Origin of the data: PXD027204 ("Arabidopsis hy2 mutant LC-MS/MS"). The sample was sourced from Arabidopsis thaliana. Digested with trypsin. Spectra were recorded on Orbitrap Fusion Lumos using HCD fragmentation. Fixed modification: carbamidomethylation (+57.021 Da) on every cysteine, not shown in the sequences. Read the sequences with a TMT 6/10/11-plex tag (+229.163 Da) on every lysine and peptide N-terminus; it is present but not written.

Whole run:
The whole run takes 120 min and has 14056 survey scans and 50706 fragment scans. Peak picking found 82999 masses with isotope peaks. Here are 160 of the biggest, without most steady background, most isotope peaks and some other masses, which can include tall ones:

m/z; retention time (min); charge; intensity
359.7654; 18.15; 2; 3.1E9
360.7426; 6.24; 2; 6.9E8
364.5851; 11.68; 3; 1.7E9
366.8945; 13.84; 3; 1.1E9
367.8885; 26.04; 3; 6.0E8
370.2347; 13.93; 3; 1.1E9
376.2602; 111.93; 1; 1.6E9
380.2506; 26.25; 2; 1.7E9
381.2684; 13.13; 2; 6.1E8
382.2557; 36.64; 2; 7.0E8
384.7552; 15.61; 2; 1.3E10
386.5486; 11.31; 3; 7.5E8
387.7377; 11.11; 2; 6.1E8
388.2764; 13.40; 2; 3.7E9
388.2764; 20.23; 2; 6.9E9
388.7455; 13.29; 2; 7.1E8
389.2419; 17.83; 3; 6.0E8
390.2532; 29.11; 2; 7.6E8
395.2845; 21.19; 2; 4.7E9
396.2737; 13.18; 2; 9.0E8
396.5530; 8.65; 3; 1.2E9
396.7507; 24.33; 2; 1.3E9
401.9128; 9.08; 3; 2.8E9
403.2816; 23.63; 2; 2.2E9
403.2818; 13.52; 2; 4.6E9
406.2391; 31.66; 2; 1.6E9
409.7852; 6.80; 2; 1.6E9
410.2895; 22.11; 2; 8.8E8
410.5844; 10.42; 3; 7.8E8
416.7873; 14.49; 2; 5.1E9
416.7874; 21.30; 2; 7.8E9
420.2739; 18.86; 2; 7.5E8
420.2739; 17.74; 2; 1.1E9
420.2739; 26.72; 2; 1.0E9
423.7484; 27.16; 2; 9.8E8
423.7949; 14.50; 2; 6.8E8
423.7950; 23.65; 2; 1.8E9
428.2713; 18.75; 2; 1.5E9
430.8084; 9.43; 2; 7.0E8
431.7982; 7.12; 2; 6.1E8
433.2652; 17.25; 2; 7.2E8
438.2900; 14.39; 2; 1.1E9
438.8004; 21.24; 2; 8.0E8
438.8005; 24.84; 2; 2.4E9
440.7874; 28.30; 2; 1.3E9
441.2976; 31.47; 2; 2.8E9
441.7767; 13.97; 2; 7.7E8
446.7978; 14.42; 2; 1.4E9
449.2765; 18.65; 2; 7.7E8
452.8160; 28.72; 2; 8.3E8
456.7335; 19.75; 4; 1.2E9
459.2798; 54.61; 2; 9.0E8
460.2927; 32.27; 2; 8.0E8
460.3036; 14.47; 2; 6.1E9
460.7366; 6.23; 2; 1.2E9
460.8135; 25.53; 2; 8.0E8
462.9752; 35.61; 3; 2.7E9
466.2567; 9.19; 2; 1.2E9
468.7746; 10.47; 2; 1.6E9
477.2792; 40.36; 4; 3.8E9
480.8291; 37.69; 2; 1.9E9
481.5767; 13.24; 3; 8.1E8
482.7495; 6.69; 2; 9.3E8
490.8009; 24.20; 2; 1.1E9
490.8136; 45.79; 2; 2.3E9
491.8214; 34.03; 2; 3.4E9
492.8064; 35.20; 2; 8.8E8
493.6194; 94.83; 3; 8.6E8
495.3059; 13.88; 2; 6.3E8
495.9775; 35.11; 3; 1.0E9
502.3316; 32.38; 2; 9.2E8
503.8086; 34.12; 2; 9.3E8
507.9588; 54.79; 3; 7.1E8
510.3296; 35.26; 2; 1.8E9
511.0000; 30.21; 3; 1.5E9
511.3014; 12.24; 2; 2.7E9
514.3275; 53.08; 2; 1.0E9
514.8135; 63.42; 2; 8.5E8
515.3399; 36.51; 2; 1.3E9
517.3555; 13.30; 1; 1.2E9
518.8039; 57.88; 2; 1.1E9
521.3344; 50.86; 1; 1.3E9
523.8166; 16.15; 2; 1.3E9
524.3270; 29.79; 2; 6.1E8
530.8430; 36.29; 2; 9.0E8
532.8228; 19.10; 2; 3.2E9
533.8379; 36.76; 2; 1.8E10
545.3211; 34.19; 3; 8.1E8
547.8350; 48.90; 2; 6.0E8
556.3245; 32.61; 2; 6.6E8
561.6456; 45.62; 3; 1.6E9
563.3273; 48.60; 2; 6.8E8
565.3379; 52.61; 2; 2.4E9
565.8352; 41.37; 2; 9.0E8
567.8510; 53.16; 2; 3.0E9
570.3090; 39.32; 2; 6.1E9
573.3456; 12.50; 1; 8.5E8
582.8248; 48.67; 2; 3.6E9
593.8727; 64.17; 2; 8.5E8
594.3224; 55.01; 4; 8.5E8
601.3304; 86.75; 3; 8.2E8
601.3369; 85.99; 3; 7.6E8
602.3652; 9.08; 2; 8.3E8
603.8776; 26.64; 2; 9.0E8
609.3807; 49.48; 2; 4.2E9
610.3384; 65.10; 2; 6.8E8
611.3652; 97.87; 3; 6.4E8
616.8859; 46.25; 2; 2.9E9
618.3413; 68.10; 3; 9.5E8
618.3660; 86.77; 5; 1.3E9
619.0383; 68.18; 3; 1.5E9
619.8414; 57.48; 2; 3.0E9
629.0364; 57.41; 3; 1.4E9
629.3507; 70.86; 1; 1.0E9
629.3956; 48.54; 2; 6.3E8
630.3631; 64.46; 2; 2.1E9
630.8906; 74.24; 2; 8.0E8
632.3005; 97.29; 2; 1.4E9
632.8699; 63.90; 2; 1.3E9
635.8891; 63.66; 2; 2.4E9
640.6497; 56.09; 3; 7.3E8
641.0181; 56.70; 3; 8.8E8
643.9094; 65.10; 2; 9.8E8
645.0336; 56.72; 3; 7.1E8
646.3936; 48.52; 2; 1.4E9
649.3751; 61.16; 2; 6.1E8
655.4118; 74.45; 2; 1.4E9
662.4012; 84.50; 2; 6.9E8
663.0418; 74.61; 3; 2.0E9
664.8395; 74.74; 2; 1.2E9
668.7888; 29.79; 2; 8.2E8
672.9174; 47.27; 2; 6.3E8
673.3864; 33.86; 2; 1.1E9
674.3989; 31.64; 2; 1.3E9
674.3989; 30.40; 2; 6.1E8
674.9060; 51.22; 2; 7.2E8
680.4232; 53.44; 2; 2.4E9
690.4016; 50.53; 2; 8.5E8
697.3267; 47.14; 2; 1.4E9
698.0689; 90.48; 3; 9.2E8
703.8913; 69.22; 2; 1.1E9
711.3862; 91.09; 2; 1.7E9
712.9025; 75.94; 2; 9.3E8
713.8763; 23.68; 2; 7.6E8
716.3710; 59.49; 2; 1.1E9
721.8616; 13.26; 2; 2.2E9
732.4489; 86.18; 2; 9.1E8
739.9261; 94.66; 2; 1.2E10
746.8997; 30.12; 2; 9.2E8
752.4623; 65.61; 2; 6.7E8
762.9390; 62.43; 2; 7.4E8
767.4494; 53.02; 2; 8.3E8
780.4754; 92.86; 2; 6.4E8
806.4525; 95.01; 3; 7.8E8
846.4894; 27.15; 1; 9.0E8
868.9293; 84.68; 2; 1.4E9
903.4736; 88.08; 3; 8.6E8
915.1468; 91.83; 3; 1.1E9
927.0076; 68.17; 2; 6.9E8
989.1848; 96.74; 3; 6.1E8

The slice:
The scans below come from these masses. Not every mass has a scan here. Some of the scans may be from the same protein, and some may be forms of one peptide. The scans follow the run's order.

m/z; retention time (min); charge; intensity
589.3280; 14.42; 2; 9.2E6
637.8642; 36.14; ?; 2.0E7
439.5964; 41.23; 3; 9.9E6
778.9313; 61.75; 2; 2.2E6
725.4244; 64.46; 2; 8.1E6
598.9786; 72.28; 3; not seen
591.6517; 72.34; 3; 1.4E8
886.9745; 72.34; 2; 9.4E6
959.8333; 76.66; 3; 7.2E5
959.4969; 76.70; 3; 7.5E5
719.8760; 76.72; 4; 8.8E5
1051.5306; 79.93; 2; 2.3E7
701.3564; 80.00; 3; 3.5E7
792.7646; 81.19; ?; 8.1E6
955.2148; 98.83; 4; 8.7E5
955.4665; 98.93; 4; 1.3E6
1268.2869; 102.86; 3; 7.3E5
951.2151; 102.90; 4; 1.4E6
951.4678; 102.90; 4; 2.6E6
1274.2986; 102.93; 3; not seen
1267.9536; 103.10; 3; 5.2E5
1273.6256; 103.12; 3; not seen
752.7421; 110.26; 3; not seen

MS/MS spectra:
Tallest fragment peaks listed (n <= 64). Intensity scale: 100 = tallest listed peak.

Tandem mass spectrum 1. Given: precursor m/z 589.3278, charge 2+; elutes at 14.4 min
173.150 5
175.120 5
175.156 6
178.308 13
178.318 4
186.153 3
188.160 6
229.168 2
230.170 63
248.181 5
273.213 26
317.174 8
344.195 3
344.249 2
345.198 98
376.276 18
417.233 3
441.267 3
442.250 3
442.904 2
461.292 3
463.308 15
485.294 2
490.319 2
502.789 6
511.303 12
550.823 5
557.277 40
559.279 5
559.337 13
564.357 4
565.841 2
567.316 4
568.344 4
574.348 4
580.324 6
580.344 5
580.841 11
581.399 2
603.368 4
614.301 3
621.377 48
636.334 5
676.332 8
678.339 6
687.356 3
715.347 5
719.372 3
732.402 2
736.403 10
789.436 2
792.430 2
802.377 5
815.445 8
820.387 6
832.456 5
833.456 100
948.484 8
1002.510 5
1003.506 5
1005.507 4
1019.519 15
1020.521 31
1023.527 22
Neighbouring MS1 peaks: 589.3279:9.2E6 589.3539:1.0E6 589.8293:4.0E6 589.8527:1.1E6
Candidate: DPN[+0.9840]GTSK
Estimated probability: 99%
Next best: none
Fragment assignments:
ion	m/z
y6	833.46
b1	345.20
whole tag	230.17
y4	621.38
b3	557.28
y1	376.28
y2	463.31
y5	736.40
y6-H2O	815.45
precursor-H2O++	580.32
b5	715.35
b6	802.38
y3	564.36
y4-H2O	603.37
a5	687.36
b2	442.25
b4	614.30
y6++	417.23
y5-NH3	719.37

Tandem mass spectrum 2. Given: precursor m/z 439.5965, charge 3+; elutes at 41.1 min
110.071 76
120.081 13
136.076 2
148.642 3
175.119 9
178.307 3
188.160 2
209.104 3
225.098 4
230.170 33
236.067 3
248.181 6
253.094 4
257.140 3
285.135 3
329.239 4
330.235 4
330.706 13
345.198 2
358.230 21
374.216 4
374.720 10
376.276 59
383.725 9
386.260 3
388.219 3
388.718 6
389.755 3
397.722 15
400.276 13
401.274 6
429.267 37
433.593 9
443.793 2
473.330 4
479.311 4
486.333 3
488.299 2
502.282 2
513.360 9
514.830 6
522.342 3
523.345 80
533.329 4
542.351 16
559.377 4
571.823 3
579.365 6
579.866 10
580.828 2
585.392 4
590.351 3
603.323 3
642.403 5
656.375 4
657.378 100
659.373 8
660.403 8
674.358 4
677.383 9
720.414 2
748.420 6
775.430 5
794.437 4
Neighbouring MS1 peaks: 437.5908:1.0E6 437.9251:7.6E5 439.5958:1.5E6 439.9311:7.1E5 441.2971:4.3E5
Candidate: unknown

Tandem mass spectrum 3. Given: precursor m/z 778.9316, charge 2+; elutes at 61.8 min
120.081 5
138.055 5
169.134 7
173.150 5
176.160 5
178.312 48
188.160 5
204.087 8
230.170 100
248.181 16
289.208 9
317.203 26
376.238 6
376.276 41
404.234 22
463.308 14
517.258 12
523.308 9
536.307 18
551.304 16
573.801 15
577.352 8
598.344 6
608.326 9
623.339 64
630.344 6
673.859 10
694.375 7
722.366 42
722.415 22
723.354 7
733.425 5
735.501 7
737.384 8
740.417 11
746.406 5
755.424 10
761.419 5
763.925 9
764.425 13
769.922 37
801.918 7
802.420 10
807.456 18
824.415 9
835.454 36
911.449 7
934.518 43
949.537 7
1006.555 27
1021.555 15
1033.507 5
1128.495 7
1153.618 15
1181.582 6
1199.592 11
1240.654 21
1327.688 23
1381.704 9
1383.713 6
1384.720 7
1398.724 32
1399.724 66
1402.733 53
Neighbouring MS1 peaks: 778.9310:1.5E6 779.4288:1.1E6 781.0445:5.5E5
Candidate: SSFGNIVSCK
Estimated probability: 99%
Next best: none
Fragment assignments:
ion	m/z
whole tag	230.17
y3	623.34
b7	934.52
b5	722.37
y1	376.28
precursor-H2O++	769.92
b6	835.45
y7	1006.56
b1	317.20
y4	722.42
b2	404.23
y9	1240.65
a6	807.46
y2	536.31
b3	551.30
y8	1153.62
b8	1021.56
a1	289.21
a3	523.31
b4	608.33
y6	949.54
a5	694.38
a2	376.24
b9	1181.58
imm F	120.08

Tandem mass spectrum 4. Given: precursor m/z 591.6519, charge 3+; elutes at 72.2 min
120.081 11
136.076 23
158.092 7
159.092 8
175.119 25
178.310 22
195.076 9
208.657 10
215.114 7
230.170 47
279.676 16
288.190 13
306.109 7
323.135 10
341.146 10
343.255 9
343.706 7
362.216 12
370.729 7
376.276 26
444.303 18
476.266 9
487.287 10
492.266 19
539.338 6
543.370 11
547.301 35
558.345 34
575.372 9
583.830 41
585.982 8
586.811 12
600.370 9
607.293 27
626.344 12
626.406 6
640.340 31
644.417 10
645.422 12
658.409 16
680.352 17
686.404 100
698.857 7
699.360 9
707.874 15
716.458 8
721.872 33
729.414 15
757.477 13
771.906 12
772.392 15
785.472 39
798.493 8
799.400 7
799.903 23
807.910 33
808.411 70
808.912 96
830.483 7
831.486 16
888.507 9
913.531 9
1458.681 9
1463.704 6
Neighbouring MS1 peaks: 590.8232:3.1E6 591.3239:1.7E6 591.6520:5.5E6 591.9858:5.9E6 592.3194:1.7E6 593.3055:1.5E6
Candidate: FDDKEWYVGR
Estimated probability: 99%
Next best: none
Fragment assignments:
ion	m/z
whole tag	230.17
y7++	583.83
b5++	547.30
b7++	721.87
b6++	640.34
b3	607.29
y1	175.12
imm Y	136.08
b2	492.27
y5	680.35
imm F	120.08
y4-H2O	476.27
y9++ 13C	699.36
imm W	159.09
y2-NH3	215.11
y9++	698.86
y1-NH3	158.09

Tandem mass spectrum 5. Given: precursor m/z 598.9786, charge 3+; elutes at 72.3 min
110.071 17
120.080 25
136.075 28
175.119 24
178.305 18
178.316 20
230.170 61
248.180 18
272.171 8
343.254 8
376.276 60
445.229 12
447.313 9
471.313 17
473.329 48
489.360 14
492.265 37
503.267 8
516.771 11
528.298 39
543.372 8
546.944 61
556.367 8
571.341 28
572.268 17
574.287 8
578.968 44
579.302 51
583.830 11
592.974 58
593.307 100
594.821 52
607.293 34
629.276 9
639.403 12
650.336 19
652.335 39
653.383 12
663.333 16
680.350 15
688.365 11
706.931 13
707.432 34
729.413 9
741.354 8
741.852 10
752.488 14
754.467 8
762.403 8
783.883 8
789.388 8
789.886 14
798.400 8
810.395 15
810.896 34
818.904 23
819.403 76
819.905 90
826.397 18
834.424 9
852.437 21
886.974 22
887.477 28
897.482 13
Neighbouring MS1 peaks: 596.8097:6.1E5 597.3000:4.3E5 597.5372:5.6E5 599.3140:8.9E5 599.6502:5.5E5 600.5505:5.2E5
Candidate: no confident match

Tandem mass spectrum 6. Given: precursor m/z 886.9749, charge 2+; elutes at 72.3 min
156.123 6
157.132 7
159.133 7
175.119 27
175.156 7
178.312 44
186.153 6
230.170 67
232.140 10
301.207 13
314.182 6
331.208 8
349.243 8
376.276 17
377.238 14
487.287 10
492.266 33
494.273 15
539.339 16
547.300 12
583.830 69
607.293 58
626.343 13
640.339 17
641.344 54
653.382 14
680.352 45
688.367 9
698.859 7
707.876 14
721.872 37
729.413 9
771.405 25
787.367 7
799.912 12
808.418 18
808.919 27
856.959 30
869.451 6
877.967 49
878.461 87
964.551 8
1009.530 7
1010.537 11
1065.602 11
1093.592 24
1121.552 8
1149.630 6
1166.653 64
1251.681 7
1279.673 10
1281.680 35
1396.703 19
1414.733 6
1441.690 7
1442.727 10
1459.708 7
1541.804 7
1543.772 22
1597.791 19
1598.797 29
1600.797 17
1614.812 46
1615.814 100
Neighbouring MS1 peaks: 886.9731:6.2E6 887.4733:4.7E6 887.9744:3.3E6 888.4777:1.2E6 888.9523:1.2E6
The same neutral mass as scan 4, in a different charge state and at about the same time. The peaks in common include that scan's b3, b5++, b6++, b7++, y1, y5, y7++ and y9++.
Candidate: FDDKEWYVGR
Estimated probability: 99%
Next best: none
Fragment assignments:
ion	m/z
precursor-NH3++	878.46
y7++	583.83
whole tag	230.17
y7	1166.65
b3	607.29
y8++	641.34
precursor-H2O++	877.97
y5	680.35
b7++	721.87
y8	1281.68
b2	492.27
y1	175.12
b8++	771.41
b5	1093.59
y9	1396.70
b6++	640.34
y4	494.27
b1	377.24
b9++	799.91
b5++	547.30
a5	1065.60
y2	232.14
b7	1442.73
b6	1279.67
y3	331.21
a1	349.24
b4	964.55
b8	1541.80
y9++	698.86
a6	1251.68
y7-NH3	1149.63
a7	1414.73
y3-NH3	314.18

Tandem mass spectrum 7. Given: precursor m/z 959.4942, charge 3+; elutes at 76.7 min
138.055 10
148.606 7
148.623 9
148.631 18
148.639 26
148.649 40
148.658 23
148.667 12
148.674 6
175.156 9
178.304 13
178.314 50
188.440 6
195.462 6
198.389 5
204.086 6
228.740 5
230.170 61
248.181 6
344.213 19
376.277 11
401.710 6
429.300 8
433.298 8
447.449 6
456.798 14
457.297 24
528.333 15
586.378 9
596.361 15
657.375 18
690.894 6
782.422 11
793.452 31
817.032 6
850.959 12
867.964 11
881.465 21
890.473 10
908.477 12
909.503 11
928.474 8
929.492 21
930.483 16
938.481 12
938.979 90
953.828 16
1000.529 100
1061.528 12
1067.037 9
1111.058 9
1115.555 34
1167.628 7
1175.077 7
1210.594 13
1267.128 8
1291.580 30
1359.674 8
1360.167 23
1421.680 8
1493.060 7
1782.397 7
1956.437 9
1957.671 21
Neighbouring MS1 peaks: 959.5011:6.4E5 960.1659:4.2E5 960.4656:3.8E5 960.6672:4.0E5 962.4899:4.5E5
Candidate: NLAESTTDDDLKN[+0.9840]AFGEYGK
Estimated probability: 99%
Next best: none
Fragment assignments:
ion	m/z
y7	1000.53
b13++	938.98
whole tag	230.17
y8	1115.56
y10++	793.45
b10	1291.58
b2	457.30
b12++	881.47
y6	929.49
b1	344.21
b4	657.38
precursor-NH3+++	953.83
b3	528.33
y3	596.36
y18++	1210.59
y11++	850.96
y12++	908.48
b8	1061.53
y5	782.42
y1	376.28
y15++	1067.04
int DLK	586.38
a2	429.30
y2	433.30
y19++	1267.13
y17++	1175.08

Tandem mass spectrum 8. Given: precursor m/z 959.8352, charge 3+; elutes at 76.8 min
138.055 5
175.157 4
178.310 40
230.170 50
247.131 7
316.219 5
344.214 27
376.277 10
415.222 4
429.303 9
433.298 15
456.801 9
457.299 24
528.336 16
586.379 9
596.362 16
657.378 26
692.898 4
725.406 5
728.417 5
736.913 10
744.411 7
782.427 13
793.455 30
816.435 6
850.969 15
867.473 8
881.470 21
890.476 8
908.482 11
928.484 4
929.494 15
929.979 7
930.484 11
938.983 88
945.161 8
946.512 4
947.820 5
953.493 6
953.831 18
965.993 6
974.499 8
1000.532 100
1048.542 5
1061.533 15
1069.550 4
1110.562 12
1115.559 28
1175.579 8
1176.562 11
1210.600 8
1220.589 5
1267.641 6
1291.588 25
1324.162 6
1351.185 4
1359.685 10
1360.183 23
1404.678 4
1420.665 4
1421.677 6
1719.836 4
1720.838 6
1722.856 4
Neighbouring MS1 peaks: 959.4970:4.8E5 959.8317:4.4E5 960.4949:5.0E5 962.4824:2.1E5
Candidate: NLAESTTDDDLKN[+0.9840]AFGEYGK isolated at M+1
Estimated probability: 90%
Next best: none
Fragment assignments:
ion	m/z
y7	1000.53
b13++	938.98
whole tag	230.17
y10++	793.46
y8	1115.56
b1	344.21
b4	657.38
b10	1291.59
b2	457.30
b12++	881.47
precursor-NH3+++	953.83
y3	596.36
b3	528.34
y2	433.30
b8	1061.53
y6	929.49
y11++	850.97
y5	782.43
y16++	1110.56
b9	1176.56
b13-H2O++ 13C	930.48
y12++	908.48
y9++	736.91
y1	376.28
int DLK	586.38
a2	429.30
y18++	1210.60
b14++	974.50
b5	744.41
b13-H2O++	929.98
precursor-H2O+++	953.49
y13++	965.99
a1	316.22
y4	725.41
b7	946.51
b11	1404.68

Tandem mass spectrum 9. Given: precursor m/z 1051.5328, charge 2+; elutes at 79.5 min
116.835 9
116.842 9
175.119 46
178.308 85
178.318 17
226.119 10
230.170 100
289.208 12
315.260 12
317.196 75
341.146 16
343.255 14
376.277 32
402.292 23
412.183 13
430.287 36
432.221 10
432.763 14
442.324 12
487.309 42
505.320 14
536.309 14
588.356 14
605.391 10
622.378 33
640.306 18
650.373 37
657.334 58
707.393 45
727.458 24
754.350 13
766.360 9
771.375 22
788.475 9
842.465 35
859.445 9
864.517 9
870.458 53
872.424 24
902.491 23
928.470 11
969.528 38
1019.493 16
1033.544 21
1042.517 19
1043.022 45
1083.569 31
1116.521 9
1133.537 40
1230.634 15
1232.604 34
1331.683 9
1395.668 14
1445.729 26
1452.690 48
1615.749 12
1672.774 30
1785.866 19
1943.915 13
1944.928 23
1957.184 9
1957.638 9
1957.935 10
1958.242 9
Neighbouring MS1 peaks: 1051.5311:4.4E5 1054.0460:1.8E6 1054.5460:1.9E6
Candidate: SLGYGYVNFTNPQDAAR
Estimated probability: 99%
Next best: none
Fragment assignments:
ion	m/z
whole tag	230.17
y6	657.33
b6	870.46
y13	1452.69
y1	175.12
precursor-NH3++	1043.02
b5	707.39
b3	487.31
y10	1133.54
b7	969.53
b4	650.37
b2	430.29
a6	842.47
y11	1232.60
a4	622.38
b8	1083.57
y15	1672.77
b11	1445.73
y8	872.42
a2	402.29
y7	771.38
precursor-H2O++	1042.52
b14	1785.87
y6-NH3	640.31
y9	1019.49
int PQD	341.15
b9	1230.63
y12	1395.67
y7-NH3	754.35
int PQDA	412.18
y14	1615.75
a1	289.21
int PQ	226.12
y4	432.22
b10	1331.68

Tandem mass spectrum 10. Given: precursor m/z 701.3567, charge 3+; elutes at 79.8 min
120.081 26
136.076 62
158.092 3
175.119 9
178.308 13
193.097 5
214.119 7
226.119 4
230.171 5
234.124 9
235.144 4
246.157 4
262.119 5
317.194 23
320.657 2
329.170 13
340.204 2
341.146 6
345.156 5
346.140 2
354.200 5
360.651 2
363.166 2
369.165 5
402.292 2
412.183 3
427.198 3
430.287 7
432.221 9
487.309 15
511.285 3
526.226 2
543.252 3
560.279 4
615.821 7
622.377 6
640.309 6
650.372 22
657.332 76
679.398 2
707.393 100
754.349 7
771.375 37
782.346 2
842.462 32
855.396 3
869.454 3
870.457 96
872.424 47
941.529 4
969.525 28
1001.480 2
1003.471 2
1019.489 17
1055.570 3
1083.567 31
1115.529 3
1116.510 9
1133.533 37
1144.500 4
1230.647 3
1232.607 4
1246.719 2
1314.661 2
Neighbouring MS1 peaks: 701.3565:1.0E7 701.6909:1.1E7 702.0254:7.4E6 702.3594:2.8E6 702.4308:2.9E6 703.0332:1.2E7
The same neutral mass as scan 9, in a different charge state and at about the same time. Recurring here: scan 9's y1, y4, y6, y7, y8, y9, y10 and y11.
Candidate: SLGYGYVNFTNPQDAAR
Estimated probability: 99%
Next best: none
Fragment assignments:
ion	m/z
b5	707.39
b6	870.46
y6	657.33
imm Y	136.08
y8	872.42
y7	771.38
y10	1133.53
a6	842.46
b8	1083.57
b7	969.53
imm F	120.08
y3	317.19
b4	650.37
y9	1019.49
b3	487.31
y6++	329.17
y4	432.22
y10-NH3	1116.51
int NF-CO	234.12
y1	175.12
int VN	214.12
b2	430.29
y7-NH3	754.35
y6-NH3	640.31
int PQD	341.15
a4	622.38
whole tag	230.17
int NF	262.12
int NFT-H2O	345.16
y5	560.28
y2	246.16
a7	941.53
int PQ	226.12
y11	1232.61
y10-H2O	1115.53
a8	1055.57
y1-NH3	158.09
y8-NH3	855.40
int PQDA	412.18
y5-NH3	543.25
b9	1230.65
a2	402.29
y6-NH3++	320.66
int NFT	363.17
y9-H2O	1001.48
a5	679.40
b10-NH3	1314.66

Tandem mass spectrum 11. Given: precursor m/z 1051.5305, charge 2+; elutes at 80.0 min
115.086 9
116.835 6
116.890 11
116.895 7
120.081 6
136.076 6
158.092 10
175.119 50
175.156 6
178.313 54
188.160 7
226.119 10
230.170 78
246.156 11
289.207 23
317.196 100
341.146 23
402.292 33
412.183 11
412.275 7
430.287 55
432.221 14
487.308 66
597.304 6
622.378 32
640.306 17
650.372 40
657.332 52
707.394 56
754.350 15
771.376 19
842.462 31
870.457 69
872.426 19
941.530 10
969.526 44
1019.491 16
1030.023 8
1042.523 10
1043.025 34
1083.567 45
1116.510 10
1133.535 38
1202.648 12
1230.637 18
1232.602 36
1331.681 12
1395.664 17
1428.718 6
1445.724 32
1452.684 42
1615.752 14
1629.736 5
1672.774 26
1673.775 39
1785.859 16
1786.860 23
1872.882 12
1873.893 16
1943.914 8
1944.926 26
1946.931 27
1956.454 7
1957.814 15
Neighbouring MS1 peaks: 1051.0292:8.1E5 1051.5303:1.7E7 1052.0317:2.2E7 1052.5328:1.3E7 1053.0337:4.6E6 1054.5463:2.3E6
The same neutral mass as scan 10, at another charge and at about the same time. Shared peaks include scan 10's y3, y4, y6, y7, y8, y9, y10 and y11.
Candidate: SLGYGYVNFTNPQDAAR
Estimated probability: 99%
Next best: none
Fragment assignments:
ion	m/z
y3	317.20
whole tag	230.17
b6	870.46
b3	487.31
b5	707.39
b2	430.29
y6	657.33
y1	175.12
b8	1083.57
b7	969.53
y13	1452.68
b4	650.37
y15 13C	1673.78
y10	1133.54
y11	1232.60
precursor-NH3++	1043.03
a2	402.29
b11	1445.72
a4	622.38
a6	842.46
y15	1672.77
b14 13C	1786.86
a1	289.21
int PQD	341.15
y7	771.38
y8	872.43
b9	1230.64
y12	1395.66
y6-NH3	640.31
y9	1019.49
b14	1785.86
y7-NH3	754.35
y14	1615.75
y4	432.22
a9	1202.65
b10	1331.68
int PQDA	412.18
y2	246.16
a7	941.53
precursor-H2O++	1042.52
int PQ	226.12
y1-NH3	158.09
y10-NH3	1116.51
b2-H2O	412.28
imm Y	136.08
imm F	120.08

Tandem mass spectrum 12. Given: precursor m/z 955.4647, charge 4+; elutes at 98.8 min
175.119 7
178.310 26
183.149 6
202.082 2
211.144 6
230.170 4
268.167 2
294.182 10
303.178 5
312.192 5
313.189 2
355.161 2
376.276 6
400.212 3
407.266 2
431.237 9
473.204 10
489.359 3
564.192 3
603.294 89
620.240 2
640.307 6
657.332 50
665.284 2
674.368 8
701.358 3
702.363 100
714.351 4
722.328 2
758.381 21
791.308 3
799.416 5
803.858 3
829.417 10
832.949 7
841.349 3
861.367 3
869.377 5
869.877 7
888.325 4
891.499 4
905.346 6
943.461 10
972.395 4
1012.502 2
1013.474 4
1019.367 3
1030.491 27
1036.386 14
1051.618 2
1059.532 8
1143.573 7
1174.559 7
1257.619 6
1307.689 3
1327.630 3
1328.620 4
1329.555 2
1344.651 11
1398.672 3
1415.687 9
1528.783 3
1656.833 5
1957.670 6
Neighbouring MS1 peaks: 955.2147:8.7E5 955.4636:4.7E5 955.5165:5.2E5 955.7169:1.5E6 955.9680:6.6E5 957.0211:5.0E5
Candidate: GGSGDVPPYDM[+15.9949]GNNMPLTIGALASNLSNATPEQQR isolated at M+1
Estimated probability: 80%
Next best: GGSGDVPPYDMGNNM[+15.9949]PLTIGALASNLSNATPEQQR isolated at M+1 [20%]
These differ only in where the modification sits.
Fragment assignments (first sequence):
ion	m/z
b6	702.36
b5	603.29
y5	657.33
y9	1030.49
y6	758.38
y12	1344.65
y8	943.46
int PPYD	473.20
y7	829.42
int VPP	294.18
y13	1415.69
a6	674.37
b9	1059.53
y1	175.12
b10	1174.56
y10	1143.57
y11	1257.62
int PL	211.14
y5-NH3	640.31
int PL-CO	183.15
int PLT	312.19
b7	799.42
y16	1656.83
y2	303.18
y9-NH3	1013.47
whole tag	230.17
y13-NH3	1398.67
y14	1528.78
y12-NH3	1327.63
int PEQ	355.16
int GALA	313.19
int PPYDM[+15.9949]	620.24
int SN	202.08

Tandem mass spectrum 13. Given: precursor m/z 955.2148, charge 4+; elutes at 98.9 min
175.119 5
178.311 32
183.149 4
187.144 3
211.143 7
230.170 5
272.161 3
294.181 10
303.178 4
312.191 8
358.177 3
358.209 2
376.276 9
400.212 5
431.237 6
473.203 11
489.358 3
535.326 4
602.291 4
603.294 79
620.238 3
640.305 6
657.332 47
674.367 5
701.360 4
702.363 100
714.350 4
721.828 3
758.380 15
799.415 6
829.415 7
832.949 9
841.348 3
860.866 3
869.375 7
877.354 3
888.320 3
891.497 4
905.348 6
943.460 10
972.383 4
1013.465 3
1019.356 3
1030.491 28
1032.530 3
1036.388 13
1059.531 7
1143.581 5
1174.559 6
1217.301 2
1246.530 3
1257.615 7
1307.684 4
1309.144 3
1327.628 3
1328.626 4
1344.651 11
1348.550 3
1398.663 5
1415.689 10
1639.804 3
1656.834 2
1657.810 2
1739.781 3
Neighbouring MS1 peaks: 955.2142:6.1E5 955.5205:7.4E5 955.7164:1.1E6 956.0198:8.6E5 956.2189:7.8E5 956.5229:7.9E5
Candidate: GGSGDVPPYDMGNNM[+15.9949]PLTIGALASNLSNATPEQQR
Estimated probability: 55%
Next best: GGSGDVPPYDM[+15.9949]GNNMPLTIGALASNLSNATPEQQR [45%]
These differ only in where the modification sits.
Fragment assignments (first sequence):
ion	m/z
b6	702.36
b5	603.29
y5	657.33
y9	1030.49
y6	758.38
int PPYD	473.20
y12	1344.65
y8	943.46
y13	1415.69
int VPP	294.18
int PLT	312.19
b9	1059.53
int PL	211.14
y7	829.42
y11	1257.62
b10	1174.56
y5-NH3	640.31
b7	799.42
y10	1143.58
y1	175.12
y13-NH3	1398.66
a6	674.37
whole tag	230.17
int PL-CO	183.15
y2	303.18
y12-NH3 13C	1328.63
int PPY	358.18
y12-NH3	1327.63
y16-NH3	1639.80
y9-NH3	1013.47
int TIG	272.16
y16	1656.83

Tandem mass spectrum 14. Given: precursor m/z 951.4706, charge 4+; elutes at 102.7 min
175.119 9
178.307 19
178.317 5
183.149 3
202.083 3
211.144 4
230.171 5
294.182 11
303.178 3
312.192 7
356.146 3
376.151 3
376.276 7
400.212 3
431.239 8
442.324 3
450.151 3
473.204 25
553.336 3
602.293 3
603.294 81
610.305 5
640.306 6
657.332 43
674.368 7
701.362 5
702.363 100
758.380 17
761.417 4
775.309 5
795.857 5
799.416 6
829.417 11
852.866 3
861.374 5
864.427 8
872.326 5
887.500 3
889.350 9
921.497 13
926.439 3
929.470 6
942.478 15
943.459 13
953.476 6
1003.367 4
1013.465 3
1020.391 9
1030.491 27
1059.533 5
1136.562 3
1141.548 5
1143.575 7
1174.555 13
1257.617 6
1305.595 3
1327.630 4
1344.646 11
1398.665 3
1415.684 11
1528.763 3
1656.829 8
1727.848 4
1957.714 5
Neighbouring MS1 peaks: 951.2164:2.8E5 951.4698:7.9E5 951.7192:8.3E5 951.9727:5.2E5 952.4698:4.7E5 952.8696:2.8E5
Candidate: GGSGDVPPYDMGNNMPLTIGALASNLSNATPEQQR isolated at M+1
Estimated probability: 99%
Next best: none
Fragment assignments:
ion	m/z
b6	702.36
b5	603.29
y5	657.33
y9	1030.49
int PPYD	473.20
y6	758.38
b10	1174.56
y8	943.46
y12	1344.65
y13	1415.68
y7	829.42
int VPP	294.18
y1	175.12
y16	1656.83
int PLT	312.19
a6	674.37
y10	1143.58
y5-NH3	640.31
y11	1257.62
b7	799.42
b9	1059.53
whole tag	230.17
y12-NH3	1327.63
int PL	211.14
y2	303.18
y14	1528.76
y9-NH3	1013.47
b11	1305.60
int PYD	376.15
int PLTIGA	553.34
int PL-CO	183.15
int SN	202.08
y13-NH3	1398.67
y8-NH3	926.44

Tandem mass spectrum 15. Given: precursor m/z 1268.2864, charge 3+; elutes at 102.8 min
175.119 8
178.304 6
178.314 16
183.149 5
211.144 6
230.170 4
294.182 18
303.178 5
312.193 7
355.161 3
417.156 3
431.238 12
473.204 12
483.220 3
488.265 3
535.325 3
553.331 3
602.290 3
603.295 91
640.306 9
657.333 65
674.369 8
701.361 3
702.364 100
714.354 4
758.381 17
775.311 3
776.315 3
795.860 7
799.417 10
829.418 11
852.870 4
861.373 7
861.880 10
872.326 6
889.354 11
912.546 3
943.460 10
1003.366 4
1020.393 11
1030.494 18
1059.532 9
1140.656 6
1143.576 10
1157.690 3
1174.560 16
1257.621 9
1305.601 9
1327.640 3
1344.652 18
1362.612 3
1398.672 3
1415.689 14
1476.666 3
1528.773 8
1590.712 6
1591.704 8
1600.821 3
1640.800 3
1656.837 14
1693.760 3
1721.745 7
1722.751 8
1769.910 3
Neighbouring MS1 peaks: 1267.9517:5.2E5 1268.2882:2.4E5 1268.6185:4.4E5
Candidate: GGSGDVPPYDMGNNMPLTIGALASNLSNATPEQQR isolated at M+1
Estimated probability: 99%
Next best: none
Fragment assignments:
ion	m/z
b6	702.36
b5	603.30
y5	657.33
y9	1030.49
y12	1344.65
int VPP	294.18
y6	758.38
b10	1174.56
y13	1415.69
y16	1656.84
int PPYD	473.20
y7	829.42
y10	1143.58
y8	943.46
b7	799.42
y11	1257.62
b11	1305.60
b9	1059.53
y5-NH3	640.31
y1	175.12
a6	674.37
y14	1528.77
b15 13C	1722.75
b14 13C	1591.70
int PLT	312.19
b15	1721.75
b14	1590.71
int PL	211.14
int PL-CO	183.15
y2	303.18
whole tag	230.17
int PEQ	355.16
int MGNN	417.16
y13-NH3	1398.67
a15	1693.76
b12	1362.61
b13	1476.67
int PEQQ	483.22
b4	488.27
int PLTIGA	553.33
y17	1769.91

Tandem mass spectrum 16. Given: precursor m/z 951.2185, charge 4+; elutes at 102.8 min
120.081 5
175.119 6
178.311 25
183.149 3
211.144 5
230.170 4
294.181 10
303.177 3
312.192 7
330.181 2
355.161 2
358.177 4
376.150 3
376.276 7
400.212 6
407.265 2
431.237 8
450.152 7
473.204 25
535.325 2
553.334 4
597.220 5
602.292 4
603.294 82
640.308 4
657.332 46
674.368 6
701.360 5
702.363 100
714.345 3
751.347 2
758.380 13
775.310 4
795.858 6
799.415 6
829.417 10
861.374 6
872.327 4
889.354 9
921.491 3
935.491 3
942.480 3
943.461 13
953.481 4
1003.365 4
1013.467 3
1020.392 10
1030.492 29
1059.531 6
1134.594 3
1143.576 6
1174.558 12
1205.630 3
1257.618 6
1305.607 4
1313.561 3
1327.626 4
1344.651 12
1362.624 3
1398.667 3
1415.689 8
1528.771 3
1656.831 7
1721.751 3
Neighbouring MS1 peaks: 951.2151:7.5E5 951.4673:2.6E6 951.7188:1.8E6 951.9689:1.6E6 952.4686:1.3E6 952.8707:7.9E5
Candidate: GGSGDVPPYDMGNNMPLTIGALASNLSNATPEQQR
Estimated probability: 99%
Next best: none
Fragment assignments:
ion	m/z
b6	702.36
b5	603.29
y5	657.33
y9	1030.49
int PPYD	473.20
y6	758.38
y8	943.46
b10	1174.56
y12	1344.65
y7	829.42
int VPP	294.18
y13	1415.69
int PLT	312.19
y16	1656.83
y1	175.12
a6	674.37
y10	1143.58
b9	1059.53
y11	1257.62
b7	799.42
int PL	211.14
whole tag	230.17
y12-NH3	1327.63
y5-NH3	640.31
b11	1305.61
int PPY	358.18
int PLTIGA	553.33
y14	1528.77
y13-NH3	1398.67
int PL-CO	183.15
int PYD	376.15
b15	1721.75
y2	303.18
b12	1362.62
y9-NH3	1013.47
int PEQ	355.16

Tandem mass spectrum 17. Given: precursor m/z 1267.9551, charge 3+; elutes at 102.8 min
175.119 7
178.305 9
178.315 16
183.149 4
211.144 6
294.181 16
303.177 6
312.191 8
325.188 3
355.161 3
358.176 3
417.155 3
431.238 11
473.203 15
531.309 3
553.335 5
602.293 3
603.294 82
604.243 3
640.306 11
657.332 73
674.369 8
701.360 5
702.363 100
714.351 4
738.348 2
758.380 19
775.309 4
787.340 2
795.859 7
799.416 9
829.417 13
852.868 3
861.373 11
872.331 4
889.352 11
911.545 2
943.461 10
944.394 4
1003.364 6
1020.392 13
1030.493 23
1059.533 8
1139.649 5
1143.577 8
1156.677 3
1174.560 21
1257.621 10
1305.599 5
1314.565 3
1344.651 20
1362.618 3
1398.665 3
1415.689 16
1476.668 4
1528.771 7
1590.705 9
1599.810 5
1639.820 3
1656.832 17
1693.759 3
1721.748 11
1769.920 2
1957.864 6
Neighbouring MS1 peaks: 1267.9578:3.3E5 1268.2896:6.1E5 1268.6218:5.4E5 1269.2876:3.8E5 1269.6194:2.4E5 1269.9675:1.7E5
The same neutral mass as scan 16, in a different charge state and at about the same time. Recurring here: that scan's y8, y9, y10, y11, y12, y13, y14 and y16.
Candidate: GGSGDVPPYDMGNNMPLTIGALASNLSNATPEQQR
Estimated probability: 99%
Next best: none
Fragment assignments:
ion	m/z
b6	702.36
b5	603.29
y5	657.33
y9	1030.49
b10	1174.56
y12	1344.65
y6	758.38
y16	1656.83
int VPP	294.18
y13	1415.69
int PPYD	473.20
y7	829.42
y5-NH3	640.31
b15	1721.75
y8	943.46
y11	1257.62
b14	1590.71
b7	799.42
a6	674.37
int PLT	312.19
y10	1143.58
b9	1059.53
y1	175.12
y14	1528.77
int PL	211.14
y2	303.18
b11	1305.60
int PLTIGA	553.34
y15	1599.81
int PL-CO	183.15
b13	1476.67
int PEQ	355.16
int MGNN	417.16
a15	1693.76
int PPYDM	604.24
int PPY	358.18
y13-NH3	1398.67
b12	1362.62
y17	1769.92

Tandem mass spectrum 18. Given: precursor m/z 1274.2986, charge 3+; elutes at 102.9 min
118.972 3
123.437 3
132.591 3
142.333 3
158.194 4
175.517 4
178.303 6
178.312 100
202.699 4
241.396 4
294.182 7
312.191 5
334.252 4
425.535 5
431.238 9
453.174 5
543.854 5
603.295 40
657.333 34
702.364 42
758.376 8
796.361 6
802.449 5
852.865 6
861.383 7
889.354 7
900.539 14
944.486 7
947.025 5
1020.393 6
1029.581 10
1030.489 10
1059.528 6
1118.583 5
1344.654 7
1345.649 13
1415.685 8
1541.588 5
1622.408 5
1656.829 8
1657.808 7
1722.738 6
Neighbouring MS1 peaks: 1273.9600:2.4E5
Candidate: GGSGDVPPYDMGNNM[+15.9949]PLTIGALASNLSNATPEQQR isolated at M+3
Estimated probability: 45%
Next best: GGSGDVPPYDM[+15.9949]GNNMPLTIGALASNLSNATPEQQR isolated at M+3 [35%]; anything else [20%]
These differ only in where the modification sits.
Fragment assignments (first sequence):
ion	m/z
b6	702.36
b5	603.30
y5	657.33
y12 13C	1345.65
y9	1030.49
b3	431.24
y13	1415.69
y16	1656.83
y6	758.38
int VPP	294.18
y12	1344.65
b9	1059.53
int PLT	312.19

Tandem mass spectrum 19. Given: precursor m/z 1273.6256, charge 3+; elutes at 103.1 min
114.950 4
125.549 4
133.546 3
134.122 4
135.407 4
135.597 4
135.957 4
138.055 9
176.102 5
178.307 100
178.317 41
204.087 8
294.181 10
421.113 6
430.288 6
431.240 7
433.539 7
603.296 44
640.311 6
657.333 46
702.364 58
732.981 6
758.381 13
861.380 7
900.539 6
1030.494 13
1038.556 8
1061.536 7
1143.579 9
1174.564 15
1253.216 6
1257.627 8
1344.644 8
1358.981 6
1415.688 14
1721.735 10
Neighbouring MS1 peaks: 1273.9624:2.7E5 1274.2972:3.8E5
Candidate: GGSGDVPPYDMGNNM[+15.9949]PLTIGALASNLSNATPEQQR isolated at M+1
Estimated probability: 35%
Next best: GGSGDVPPYDM[+15.9949]GNNMPLTIGALASNLSNATPEQQR isolated at M+1 [35%]; GGSGDVPPYDMGNNMP[+15.9949]LTIGALASNLSNATPEQQR isolated at M+1 [20%]; anything else [10%]
These differ only in where the modification sits.
Fragment assignments (first sequence):
ion	m/z
b6	702.36
y5	657.33
b5	603.30
b10	1174.56
y13	1415.69
y9	1030.49
y6	758.38
int VPP	294.18
y10	1143.58
y12	1344.64
y11	1257.63
y5-NH3	640.31

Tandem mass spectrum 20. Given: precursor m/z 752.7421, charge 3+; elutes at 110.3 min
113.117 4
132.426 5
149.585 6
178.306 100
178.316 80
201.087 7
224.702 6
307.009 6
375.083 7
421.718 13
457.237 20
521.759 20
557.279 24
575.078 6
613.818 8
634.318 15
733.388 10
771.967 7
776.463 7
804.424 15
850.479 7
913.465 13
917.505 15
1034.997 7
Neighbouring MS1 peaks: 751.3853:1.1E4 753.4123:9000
Candidate: MTPPDAAEALILAVGSDTVR
Estimated probability: 90%
Next best: none
Fragment assignments:
ion	m/z
y8	804.42
y9	917.51
y6	634.32
b7	913.47
y7	733.39

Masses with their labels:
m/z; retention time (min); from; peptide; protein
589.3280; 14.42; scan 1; DPN[+0.9840]GTSK; PAB2
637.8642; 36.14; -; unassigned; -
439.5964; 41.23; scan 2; unassigned; -
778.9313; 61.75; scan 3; SSFGNIVSCK; PAB2
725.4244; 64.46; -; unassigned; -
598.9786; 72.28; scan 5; unassigned; -
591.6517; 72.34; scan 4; FDDKEWYVGR; PAB2
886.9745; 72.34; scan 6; FDDKEWYVGR; PAB2
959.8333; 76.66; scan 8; NLAESTTDDDLKN[+0.9840]AFGEYGK isolated at M+1; PAB2
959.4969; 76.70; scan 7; NLAESTTDDDLKN[+0.9840]AFGEYGK; PAB2
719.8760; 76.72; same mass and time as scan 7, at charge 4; NLAESTTDDDLKN[+0.9840]AFGEYGK; PAB2
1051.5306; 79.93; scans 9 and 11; SLGYGYVNFTNPQDAAR; PAB2
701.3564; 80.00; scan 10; SLGYGYVNFTNPQDAAR; PAB2
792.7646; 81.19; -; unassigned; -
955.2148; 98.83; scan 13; GGSGDVPPYDMGNNM[+15.9949]PLTIGALASNLSNATPEQQR (site uncertain); PAB2
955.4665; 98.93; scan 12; GGSGDVPPYDM[+15.9949]GNNMPLTIGALASNLSNATPEQQR isolated at M+1 (site uncertain); PAB2
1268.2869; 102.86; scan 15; GGSGDVPPYDMGNNMPLTIGALASNLSNATPEQQR isolated at M+1; PAB2
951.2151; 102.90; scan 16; GGSGDVPPYDMGNNMPLTIGALASNLSNATPEQQR; PAB2
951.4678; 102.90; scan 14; GGSGDVPPYDMGNNMPLTIGALASNLSNATPEQQR isolated at M+1; PAB2
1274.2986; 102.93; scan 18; GGSGDVPPYDMGNNM[+15.9949]PLTIGALASNLSNATPEQQR isolated at M+3 (only a guess); PAB2, if the peptide is right
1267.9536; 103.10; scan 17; GGSGDVPPYDMGNNMPLTIGALASNLSNATPEQQR; PAB2
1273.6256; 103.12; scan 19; GGSGDVPPYDMGNNM[+15.9949]PLTIGALASNLSNATPEQQR isolated at M+1 (site uncertain); PAB2
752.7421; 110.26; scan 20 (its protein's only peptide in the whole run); MTPPDAAEALILAVGSDTVR; HEN1 (rests on one peptide)

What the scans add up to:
- Scans 1, 3, 4, 6, 7, 8, 9, 10, 11, 12, 13, 14, 15, 16, 17 and 19: 6 peptides of Polyadenylate-binding protein 2 (PAB2, P42731). These scans cover residues 76-92, 145-154, 221-240, 280-289, 352-358 and 522-556 of its 629 residues. Scan 18 may belong here too.